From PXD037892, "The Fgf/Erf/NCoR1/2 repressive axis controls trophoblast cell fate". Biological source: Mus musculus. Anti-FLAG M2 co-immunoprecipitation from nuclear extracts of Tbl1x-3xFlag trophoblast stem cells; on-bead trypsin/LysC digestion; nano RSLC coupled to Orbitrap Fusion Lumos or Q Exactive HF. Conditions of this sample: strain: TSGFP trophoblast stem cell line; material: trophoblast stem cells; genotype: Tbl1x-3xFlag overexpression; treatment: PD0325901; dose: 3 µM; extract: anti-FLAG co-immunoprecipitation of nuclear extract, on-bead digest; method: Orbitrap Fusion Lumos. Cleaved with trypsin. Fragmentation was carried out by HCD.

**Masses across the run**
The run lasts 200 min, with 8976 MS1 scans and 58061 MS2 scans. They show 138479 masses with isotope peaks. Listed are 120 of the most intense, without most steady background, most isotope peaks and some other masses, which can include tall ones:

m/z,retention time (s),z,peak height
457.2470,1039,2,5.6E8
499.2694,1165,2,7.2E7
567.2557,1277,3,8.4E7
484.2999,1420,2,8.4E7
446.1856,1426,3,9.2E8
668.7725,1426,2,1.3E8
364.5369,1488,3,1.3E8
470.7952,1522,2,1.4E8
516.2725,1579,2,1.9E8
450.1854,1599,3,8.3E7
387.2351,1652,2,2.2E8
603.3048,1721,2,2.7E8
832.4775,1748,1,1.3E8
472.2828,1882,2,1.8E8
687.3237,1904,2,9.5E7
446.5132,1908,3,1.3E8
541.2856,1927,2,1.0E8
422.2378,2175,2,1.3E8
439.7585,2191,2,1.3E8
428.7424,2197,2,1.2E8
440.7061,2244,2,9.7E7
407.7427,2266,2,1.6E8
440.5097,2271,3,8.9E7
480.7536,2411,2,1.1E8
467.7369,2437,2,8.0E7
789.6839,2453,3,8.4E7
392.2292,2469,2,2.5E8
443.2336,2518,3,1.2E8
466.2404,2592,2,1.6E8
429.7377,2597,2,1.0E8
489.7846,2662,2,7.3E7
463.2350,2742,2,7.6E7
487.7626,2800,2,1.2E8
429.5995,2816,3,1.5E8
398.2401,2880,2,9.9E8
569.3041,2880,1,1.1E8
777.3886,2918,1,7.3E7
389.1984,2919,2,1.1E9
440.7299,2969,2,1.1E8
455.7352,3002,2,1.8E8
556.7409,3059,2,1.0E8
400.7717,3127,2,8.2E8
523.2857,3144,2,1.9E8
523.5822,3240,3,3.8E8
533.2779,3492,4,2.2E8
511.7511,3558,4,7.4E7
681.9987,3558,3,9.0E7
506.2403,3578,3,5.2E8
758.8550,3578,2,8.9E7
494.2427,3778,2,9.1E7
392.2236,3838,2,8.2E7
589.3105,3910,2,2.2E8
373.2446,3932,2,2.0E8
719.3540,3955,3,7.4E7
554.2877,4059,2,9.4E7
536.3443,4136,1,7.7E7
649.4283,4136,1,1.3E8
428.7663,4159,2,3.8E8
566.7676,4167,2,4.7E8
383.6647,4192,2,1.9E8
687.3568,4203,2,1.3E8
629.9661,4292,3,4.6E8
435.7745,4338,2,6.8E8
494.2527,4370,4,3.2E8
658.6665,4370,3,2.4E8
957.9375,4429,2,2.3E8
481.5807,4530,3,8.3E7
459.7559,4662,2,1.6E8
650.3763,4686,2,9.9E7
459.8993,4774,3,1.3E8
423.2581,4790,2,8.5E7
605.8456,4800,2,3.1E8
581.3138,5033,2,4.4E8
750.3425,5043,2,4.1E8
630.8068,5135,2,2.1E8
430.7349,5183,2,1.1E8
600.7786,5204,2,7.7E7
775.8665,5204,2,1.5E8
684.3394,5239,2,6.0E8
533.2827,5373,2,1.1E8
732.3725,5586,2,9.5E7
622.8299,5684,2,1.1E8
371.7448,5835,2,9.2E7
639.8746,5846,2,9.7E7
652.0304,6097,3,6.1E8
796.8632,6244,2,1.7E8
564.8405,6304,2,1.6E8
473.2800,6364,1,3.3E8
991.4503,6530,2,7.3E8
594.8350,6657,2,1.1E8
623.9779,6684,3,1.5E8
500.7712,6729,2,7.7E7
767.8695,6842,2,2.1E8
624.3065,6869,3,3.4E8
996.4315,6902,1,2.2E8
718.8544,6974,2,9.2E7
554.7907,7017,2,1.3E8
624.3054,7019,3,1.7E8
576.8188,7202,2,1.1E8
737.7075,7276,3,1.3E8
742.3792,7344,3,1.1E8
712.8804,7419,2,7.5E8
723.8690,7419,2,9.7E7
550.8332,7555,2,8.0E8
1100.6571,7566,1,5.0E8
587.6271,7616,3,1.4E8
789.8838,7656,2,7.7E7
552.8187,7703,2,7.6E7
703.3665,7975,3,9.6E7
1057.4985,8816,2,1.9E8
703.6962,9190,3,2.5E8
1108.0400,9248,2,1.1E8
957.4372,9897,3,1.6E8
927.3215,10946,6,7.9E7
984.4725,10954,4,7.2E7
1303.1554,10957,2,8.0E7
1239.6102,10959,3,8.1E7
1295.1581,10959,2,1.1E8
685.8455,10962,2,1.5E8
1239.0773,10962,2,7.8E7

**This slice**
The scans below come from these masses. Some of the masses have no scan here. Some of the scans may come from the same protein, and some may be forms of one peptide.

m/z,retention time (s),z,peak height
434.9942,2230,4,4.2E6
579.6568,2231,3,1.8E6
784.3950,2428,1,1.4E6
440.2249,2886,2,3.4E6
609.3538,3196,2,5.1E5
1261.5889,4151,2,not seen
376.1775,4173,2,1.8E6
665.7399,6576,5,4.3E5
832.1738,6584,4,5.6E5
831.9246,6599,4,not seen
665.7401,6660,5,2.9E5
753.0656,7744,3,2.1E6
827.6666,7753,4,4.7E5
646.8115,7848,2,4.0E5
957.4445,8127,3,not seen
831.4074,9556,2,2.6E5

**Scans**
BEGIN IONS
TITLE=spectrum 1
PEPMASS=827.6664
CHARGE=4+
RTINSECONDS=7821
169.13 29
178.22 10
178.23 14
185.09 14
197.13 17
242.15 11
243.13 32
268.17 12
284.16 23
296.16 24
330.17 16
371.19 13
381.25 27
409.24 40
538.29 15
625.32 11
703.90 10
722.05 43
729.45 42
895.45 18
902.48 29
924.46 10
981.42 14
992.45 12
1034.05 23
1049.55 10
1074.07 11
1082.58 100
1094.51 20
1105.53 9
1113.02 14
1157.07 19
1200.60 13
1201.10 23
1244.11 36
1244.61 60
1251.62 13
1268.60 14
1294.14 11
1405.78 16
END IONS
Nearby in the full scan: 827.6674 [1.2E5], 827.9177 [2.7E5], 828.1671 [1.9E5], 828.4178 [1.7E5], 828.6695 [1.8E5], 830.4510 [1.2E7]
Likeliest peptide: (-17.03)-QAILESPVSSC(+45.99)PPELANHPDAQHKPGTILTK (90%)
Source protein: Probable ATP-dependent RNA helicase DDX23 (Ddx23, D3Z0M9)
Annotated peaks:
int. PV-CO 169.13
int. SP 185.09
int. PV 197.13
int. LE 243.13
a3 268.17
int. SPV 284.16
b3 296.16
int. LES 330.17
int. SPVS 371.19
a4 381.25
b4 409.24
b5 538.29
b6 625.32
y20 3+ 722.05
y7 729.45
y19 2+ 1034.05
y20-NH3 2+ 1074.07
y20 2+ 1082.58
y21 2+ 1157.07
y22 2+ 1200.60
y22 2+ isotope 1201.10
y23 2+ 1244.11
y23 2+ isotope 1244.61
y13 1405.78

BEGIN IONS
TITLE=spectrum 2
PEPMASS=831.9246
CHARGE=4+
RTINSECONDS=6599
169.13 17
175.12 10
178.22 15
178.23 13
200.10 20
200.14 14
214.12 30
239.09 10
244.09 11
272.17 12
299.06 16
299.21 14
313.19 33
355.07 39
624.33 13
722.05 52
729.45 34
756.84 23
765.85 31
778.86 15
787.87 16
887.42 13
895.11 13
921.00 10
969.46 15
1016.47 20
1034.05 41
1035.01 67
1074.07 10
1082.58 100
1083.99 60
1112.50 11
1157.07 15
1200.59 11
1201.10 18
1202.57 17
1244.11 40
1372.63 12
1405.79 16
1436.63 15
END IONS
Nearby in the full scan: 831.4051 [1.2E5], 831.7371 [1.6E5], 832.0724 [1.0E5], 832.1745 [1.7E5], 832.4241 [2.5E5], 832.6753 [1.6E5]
Against scan 1, the neutral mass is about 17.03 Da heavier. The peaks in common include that scan's y7, y13, y19 2+, y20 2+, y20 3+, y21 2+, y22 2+ and y23 2+. Shifted by that mass: scan 1's b3 to 313.19.
Likeliest peptide: QAILESPVSSC(+45.99)PPELANHPDAQHKPGTILTK (90%)
Source protein: Probable ATP-dependent RNA helicase DDX23 (Ddx23, D3Z0M9)
Annotated peaks:
b2 200.10
b3 313.19
b6-H2O 624.33
y20 3+ 722.05
y7 729.45
y25 3+ 895.11
y17 2+ 921.00
y19 2+ 1034.05
y20-NH3 2+ 1074.07
y20 2+ 1082.58
y21 2+ 1157.07
y22 2+ 1200.59
y22 2+ isotope 1201.10
y23 2+ 1244.11
y13 1405.79

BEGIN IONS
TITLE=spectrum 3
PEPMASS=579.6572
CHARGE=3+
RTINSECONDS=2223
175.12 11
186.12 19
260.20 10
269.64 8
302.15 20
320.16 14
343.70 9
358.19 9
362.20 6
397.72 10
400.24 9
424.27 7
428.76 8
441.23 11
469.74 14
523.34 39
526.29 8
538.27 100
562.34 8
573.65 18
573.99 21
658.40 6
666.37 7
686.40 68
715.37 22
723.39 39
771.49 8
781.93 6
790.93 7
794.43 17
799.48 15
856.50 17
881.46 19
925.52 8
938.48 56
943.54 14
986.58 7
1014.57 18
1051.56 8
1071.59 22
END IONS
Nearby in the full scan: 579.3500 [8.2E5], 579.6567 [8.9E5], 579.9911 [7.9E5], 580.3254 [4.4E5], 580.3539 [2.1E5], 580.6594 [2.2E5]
Likeliest peptide: RPAVVYIGSAGKPHER (99%)
Source protein: Probable ATP-dependent RNA helicase DDX23 (Ddx23, D3Z0M9)
Annotated peaks:
y1 175.12
int. GK 186.12
y4 2+ 269.64
b6 2+ 343.70
y6 2+ 362.20
y7 2+ 397.72
b7 2+ 400.24
b4 424.27
b8 2+ 428.76
y8 2+ 441.23
y9 2+ 469.74
b5 523.34
y10 2+ 526.29
y4 538.27
parent-H2O 3+ 573.65
parent-NH3 3+ 573.99
a6 658.40
y5 666.37
b6 686.40
y6 723.39
a7 771.49
b15 2+ 781.93
y15 2+ 790.93
y7 794.43
b7 799.48
b8 856.50
y8 881.46
b9-H2O 925.52
y9 938.48
b9 943.54
a10 986.58
b10 1014.57
y10 1051.56
b11 1071.59

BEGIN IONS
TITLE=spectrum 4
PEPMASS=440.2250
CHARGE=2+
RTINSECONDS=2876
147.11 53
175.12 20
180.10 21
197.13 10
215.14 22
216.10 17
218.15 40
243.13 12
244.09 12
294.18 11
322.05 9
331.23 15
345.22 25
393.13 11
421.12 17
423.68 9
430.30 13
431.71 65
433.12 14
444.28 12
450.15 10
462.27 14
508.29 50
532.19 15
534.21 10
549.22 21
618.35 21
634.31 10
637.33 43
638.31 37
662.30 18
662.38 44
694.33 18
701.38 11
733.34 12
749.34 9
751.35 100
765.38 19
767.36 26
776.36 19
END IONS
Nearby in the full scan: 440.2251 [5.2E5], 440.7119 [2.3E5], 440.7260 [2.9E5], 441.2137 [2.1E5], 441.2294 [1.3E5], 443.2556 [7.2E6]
Likeliest peptide: KGC(+45.99)DVLAK (99%)
Source protein: Probable ATP-dependent RNA helicase DDX23 (Ddx23, D3Z0M9)
Annotated peaks:
y1 147.11
y2 218.15
int. GC(+45.99)D 322.05
y3 331.23
int. GC(+45.99)DV 421.12
y4 430.30
parent-NH3 2+ 431.71
b4-NH3 433.12
b4 450.15
b5-NH3 532.19
b5 549.22
a6 634.31
b6 662.30
y6 694.33
b7 733.34
y7 751.35

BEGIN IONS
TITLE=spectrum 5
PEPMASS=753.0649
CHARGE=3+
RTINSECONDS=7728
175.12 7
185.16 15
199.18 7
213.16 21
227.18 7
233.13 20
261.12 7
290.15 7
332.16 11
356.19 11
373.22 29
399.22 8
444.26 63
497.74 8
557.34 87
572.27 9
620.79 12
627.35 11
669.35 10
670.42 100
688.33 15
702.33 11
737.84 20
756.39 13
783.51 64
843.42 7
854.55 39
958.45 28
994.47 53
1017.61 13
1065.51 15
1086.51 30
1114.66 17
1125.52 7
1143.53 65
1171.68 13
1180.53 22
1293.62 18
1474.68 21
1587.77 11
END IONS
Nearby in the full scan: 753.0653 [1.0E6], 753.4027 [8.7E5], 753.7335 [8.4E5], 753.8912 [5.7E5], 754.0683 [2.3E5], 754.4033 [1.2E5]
Likeliest peptide: IDRIEESDQGPYAIILAPTR (99%)
Source protein: Probable ATP-dependent RNA helicase DDX23 (Ddx23, D3Z0M9)
Annotated peaks:
y1 175.12
int. II-CO 199.18
int. II 227.18
int. PY-CO 233.13
int. PY 261.12
int. PYA 332.16
y3-NH3 356.19
y3 373.22
y4 444.26
y5 557.34
b10 2+ 572.27
b11 2+ 620.79
b5 627.35
y6 670.42
b12 2+ 702.33
b13 2+ 737.84
b6 756.39
y7 783.51
b7 843.42
y8 854.55
b8 958.45
y9 1017.61
b9 1086.51
y10 1114.66
b10-H2O 1125.52
b10 1143.53
y11 1171.68
b13 1474.68
b14 1587.77

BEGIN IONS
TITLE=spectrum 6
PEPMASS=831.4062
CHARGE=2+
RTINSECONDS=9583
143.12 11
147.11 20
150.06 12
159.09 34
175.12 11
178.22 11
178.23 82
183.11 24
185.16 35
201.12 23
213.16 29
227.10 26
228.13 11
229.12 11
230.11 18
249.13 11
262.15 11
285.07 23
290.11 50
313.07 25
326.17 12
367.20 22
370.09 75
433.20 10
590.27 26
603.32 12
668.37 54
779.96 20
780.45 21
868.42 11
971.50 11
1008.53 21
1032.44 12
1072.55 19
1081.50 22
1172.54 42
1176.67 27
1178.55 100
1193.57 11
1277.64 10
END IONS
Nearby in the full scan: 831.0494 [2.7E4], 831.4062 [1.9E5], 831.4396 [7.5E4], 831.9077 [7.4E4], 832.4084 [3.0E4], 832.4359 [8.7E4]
Likeliest peptide: (-17.03)-QTVMFTATMPPAVER (90%)
Source protein: Probable ATP-dependent RNA helicase DDX23 (Ddx23, D3Z0M9)
Annotated peaks:
y1 175.12
y6 668.37
y9 971.50
y10 1072.55

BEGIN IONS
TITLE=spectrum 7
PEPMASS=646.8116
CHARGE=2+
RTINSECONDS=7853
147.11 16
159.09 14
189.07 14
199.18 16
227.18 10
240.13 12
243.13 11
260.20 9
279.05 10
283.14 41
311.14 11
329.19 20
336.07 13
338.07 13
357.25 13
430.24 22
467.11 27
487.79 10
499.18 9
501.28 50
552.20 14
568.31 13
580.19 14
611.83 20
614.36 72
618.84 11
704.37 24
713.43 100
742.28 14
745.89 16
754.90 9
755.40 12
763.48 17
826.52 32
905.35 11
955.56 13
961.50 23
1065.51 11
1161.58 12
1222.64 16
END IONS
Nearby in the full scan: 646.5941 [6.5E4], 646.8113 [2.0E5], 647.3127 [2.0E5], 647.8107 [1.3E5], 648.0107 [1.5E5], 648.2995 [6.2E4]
Likeliest peptide: MGC(+45.99)EIVIATPGR (99%)
Source protein: Probable ATP-dependent RNA helicase DDX23 (Ddx23, D3Z0M9)
Annotated peaks:
b2 189.07
int. EI 243.13
int. C(+45.99)E 279.05
y3 329.19
int. GC(+45.99)E 336.07
b3 338.07
y4 430.24
b4 467.11
y5 501.28
a5 552.20
b5 580.19
y6 614.36
y7 713.43
y8 826.52
y9 955.56
y11 1161.58

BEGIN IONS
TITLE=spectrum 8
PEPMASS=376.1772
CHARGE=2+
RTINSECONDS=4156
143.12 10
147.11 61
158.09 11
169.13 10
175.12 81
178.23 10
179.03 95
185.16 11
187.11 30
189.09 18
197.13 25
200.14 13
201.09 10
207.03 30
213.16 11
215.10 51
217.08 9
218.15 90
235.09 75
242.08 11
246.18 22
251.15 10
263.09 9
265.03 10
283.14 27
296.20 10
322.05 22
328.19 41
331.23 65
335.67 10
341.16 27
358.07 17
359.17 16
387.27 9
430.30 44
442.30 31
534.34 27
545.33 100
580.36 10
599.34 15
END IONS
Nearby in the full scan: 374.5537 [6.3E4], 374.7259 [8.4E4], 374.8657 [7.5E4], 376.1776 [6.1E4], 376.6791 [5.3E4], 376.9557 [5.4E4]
Relative to scan 4, this peptide measures about 128.10 Da lighter. The peaks in common include scan 4's y1, y2, y3 and y4. Shifted by that mass: that scan's b4 to 322.05 (b3 here).
Likeliest peptide: GC(+45.99)DVLAK (99%)
Source protein: Probable ATP-dependent RNA helicase DDX23 (Ddx23, D3Z0M9)
Annotated peaks:
y1 147.11
a2 179.03
int. VL-CO 185.16
int. DV-CO 187.11
y2-H2O 200.14
b2 207.03
int. VL 213.16
int. DV 215.10
y2 218.15
int. C(+45.99)D 265.03
b3 322.05
int. DVL 328.19
y3 331.23
y4 430.30
y5 545.33

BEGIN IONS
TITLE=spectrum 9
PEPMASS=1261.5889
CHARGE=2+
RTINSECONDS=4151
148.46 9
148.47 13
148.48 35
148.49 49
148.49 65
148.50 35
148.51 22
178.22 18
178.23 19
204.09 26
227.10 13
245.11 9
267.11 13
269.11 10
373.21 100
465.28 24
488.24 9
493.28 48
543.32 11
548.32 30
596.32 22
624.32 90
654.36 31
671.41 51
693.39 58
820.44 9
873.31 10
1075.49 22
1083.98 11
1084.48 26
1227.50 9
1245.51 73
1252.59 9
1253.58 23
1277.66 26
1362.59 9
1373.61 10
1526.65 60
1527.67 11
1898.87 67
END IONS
Likeliest peptide: ILEHMPVSNQKPDTDEAEDPEK (90%)
Source protein: Probable ATP-dependent RNA helicase DDX23 (Ddx23, D3Z0M9)
Annotated peaks:
int. PE 227.10
int. EH 267.11
int. HM 269.11
y3 373.21
a4 465.28
y4 488.24
b4 493.28
a5 596.32
b5 624.32
int. PVSNQK 654.36
b7 820.44
b19 2+ 1075.49
y19 2+ 1083.98
y19 2+ isotope 1084.48
y11-H2O 1227.50
y11 1245.51
parent-H2O 2+ 1252.59
b11 1277.66
y12 1373.61
y17 1898.87

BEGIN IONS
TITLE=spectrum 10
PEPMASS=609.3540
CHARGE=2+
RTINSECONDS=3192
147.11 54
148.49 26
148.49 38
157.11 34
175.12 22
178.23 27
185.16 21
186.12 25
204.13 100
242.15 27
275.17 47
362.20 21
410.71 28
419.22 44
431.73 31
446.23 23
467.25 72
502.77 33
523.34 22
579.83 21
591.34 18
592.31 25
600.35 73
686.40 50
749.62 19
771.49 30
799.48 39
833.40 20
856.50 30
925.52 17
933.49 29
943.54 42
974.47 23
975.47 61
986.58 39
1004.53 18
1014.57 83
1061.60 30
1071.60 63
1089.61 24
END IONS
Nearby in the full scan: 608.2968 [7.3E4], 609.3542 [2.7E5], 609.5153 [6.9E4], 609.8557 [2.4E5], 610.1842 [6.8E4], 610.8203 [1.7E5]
Relative to scan 3, the neutral mass is about 519.26 Da lighter. Recurring here: that scan's b5, b6, b7, b8, b9, b10 and b11. Moved by the same mass: that scan's y5 to 147.11 (y1 here), y6 to 204.13 (y2 here), y7 to 275.17 (y3 here), y8 to 362.20 (y4 here), y9 to 419.22 (y5 here).
Likeliest peptide: RPAVVYIGSAGK (99%)
Source protein: Probable ATP-dependent RNA helicase DDX23 (Ddx23, D3Z0M9)
Annotated peaks:
y1 147.11
y2-H2O 186.12
y2 204.13
y3 275.17
y4 362.20
y5 419.22
b5 523.34
parent-H2O 2+ 600.35
b6 686.40
a7 771.49
b7 799.48
b8 856.50
b9-H2O 925.52
b9 943.54
a10 986.58
b10 1014.57
y11 1061.60
b11 1071.60

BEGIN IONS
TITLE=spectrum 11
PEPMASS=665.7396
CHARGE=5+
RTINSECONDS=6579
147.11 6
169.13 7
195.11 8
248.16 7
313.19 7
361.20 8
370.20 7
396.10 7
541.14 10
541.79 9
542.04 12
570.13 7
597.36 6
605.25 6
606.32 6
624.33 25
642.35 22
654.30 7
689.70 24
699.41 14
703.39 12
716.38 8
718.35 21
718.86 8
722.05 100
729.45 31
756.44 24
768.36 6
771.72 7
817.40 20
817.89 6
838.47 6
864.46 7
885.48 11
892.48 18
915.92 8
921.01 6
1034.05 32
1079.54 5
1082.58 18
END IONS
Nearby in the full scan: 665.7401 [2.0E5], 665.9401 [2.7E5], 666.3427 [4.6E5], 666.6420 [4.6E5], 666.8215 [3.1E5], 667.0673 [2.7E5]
Same neutral mass as scan 2, in a different charge state and at about the same time. Shared peaks include that scan's b3, y7, y17 2+, y19 2+, y20 2+ and y20 3+.
Likeliest peptide: QAILESPVSSC(+45.99)PPELANHPDAQHKPGTILTK (90%)
Source protein: Probable ATP-dependent RNA helicase DDX23 (Ddx23, D3Z0M9)
Annotated peaks:
y1 147.11
int. PP 195.11
y2 248.16
b3 313.19
y11 2+ 597.36
b6-H2O 624.33
b6 642.35
y19 3+ 689.70
y13 2+ 703.39
y20 3+ 722.05
y7 729.45
y21 3+ 771.72
b8 838.47
y16 2+ 864.46
y17 2+ 921.01
y19 2+ 1034.05
y20 2+ 1082.58

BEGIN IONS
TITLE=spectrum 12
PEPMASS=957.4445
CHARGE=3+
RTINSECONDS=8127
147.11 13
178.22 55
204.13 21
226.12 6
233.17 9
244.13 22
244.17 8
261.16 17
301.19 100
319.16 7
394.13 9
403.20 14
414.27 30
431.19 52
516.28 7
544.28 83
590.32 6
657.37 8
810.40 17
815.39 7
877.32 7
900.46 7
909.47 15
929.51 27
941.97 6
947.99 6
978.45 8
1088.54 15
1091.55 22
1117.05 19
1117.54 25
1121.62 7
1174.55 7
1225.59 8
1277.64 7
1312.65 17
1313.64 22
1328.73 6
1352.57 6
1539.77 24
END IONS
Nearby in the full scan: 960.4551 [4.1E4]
Likeliest peptide: SGVYDDPSC(+45.99)TGNVNHGVLVVGYGTLDGK selected as M+1 (90%)
Source protein: Cathepsin S (Ctss, O70370)
Annotated peaks:
y1 147.11
y2 204.13
b3-H2O 226.12
b3 244.13
y3 319.16
y6 590.32
y8 810.40
y9 909.47
y22 2+ 1117.05
y11 1121.62
y23 2+ 1174.55

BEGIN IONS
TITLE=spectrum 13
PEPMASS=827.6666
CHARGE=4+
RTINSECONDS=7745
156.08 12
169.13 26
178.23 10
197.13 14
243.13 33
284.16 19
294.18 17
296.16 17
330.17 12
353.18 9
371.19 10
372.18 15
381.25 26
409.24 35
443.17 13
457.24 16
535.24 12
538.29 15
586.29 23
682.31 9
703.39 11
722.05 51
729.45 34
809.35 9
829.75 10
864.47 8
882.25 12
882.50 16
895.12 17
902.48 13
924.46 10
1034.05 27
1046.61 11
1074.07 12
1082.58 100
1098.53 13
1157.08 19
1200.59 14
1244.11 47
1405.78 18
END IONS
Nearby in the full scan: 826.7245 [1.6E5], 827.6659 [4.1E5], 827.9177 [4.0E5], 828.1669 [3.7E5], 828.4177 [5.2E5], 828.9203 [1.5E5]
Same precursor as scan 1. Shared peaks include that scan's y7, y13, y19 2+, y20 2+, y20 3+, y21 2+, y22 2+ and y23 2+.
Likeliest peptide: (-17.03)-QAILESPVSSC(+45.99)PPELANHPDAQHKPGTILTK (90%)
Source protein: Probable ATP-dependent RNA helicase DDX23 (Ddx23, D3Z0M9)
Annotated peaks:
int. PV-CO 169.13
int. PV 197.13
int. LE 243.13
int. SPV 284.16
b3 296.16
int. LES 330.17
int. SPVS 371.19
a4 381.25
b4 409.24
b5 538.29
y13 2+ 703.39
y20 3+ 722.05
y7 729.45
y23 3+ 829.75
y16 2+ 864.47
y25 3+ 895.12
y19 2+ 1034.05
y20-NH3 2+ 1074.07
y20 2+ 1082.58
y21 2+ 1157.08
y22 2+ 1200.59
y23 2+ 1244.11
y13 1405.78

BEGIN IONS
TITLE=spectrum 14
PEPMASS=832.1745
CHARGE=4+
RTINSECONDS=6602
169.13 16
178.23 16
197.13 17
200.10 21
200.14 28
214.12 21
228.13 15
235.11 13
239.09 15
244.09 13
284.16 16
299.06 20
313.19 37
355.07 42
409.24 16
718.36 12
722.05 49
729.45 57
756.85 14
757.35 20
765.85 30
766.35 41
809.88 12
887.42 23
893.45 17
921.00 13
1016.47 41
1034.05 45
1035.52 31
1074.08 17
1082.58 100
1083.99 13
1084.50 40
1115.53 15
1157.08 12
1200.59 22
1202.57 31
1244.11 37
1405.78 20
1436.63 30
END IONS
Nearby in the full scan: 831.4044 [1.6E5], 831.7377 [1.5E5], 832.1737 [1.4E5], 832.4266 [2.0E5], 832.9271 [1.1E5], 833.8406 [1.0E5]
Likeliest peptide: QAILESPVSSC(+45.99)PPELANHPDAQHKPGTILTK selected as M+1 (90%)
Source protein: Probable ATP-dependent RNA helicase DDX23 (Ddx23, D3Z0M9)
Annotated peaks:
int. PV-CO 169.13
int. PV 197.13
b2 200.10
int. SPV 284.16
b3 313.19
b4-NH3 409.24
y20 3+ 722.05
y7 729.45
y17 2+ 921.00
y19 2+ 1034.05
y20-NH3 2+ 1074.08
y20 2+ 1082.58
y21 2+ 1157.08
y22 2+ 1200.59
y23 2+ 1244.11
y13 1405.78

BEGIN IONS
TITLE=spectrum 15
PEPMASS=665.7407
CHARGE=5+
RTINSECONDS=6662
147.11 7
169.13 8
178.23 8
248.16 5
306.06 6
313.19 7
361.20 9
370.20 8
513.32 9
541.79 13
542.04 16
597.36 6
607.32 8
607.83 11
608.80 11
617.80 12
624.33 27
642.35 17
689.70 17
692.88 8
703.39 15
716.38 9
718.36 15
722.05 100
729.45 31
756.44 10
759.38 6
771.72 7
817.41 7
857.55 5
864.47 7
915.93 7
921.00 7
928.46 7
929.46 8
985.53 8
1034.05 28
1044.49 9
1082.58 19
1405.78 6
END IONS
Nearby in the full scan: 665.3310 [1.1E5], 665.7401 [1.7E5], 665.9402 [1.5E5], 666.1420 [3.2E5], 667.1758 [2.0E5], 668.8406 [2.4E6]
Same neutral mass as scan 2, in a different charge state. The peaks in common include scan 2's b3, y7, y13, y17 2+, y19 2+, y20 2+ and y20 3+.
Likeliest peptide: QAILESPVSSC(+45.99)PPELANHPDAQHKPGTILTK (90%)
Source protein: Probable ATP-dependent RNA helicase DDX23 (Ddx23, D3Z0M9)
Annotated peaks:
y1 147.11
y2 248.16
b3 313.19
y11 2+ 597.36
b6-H2O 624.33
b6 642.35
y19 3+ 689.70
y13 2+ 703.39
y20 3+ 722.05
y7 729.45
y21 3+ 771.72
y8 857.55
y16 2+ 864.47
y17 2+ 921.00
y18 2+ 985.53
y19 2+ 1034.05
y20 2+ 1082.58
y13 1405.78

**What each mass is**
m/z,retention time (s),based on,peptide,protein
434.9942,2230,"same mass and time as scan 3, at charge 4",RPAVVYIGSAGKPHER,Ddx23
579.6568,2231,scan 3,RPAVVYIGSAGKPHER,Ddx23
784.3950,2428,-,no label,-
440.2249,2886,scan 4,KGC(+45.99)DVLAK,Ddx23
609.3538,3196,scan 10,RPAVVYIGSAGK,Ddx23
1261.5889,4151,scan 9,ILEHMPVSNQKPDTDEAEDPEK,Ddx23
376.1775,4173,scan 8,GC(+45.99)DVLAK,Ddx23
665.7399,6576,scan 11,QAILESPVSSC(+45.99)PPELANHPDAQHKPGTILTK,Ddx23
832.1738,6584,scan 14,QAILESPVSSC(+45.99)PPELANHPDAQHKPGTILTK selected as M+1,Ddx23
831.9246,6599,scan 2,QAILESPVSSC(+45.99)PPELANHPDAQHKPGTILTK,Ddx23
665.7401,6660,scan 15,QAILESPVSSC(+45.99)PPELANHPDAQHKPGTILTK,Ddx23
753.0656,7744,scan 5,IDRIEESDQGPYAIILAPTR,Ddx23
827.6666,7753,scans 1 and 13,(-17.03)-QAILESPVSSC(+45.99)PPELANHPDAQHKPGTILTK,Ddx23
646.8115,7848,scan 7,MGC(+45.99)EIVIATPGR,Ddx23
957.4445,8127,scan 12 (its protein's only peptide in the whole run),SGVYDDPSC(+45.99)TGNVNHGVLVVGYGTLDGK selected as M+1,Ctss (rests on one peptide)
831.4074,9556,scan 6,(-17.03)-QTVMFTATMPPAVER,Ddx23

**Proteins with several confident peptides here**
- Scans 1, 2, 3, 4, 5, 6, 7, 8, 9, 10, 11, 13, 14 and 15: 9 peptides of Probable ATP-dependent RNA helicase DDX23 (Ddx23, D3Z0M9). These scans cover residues 458-477, 516-527, 565-586, 600-614, 622-637, 674-681 and 780-810 of its 819 residues.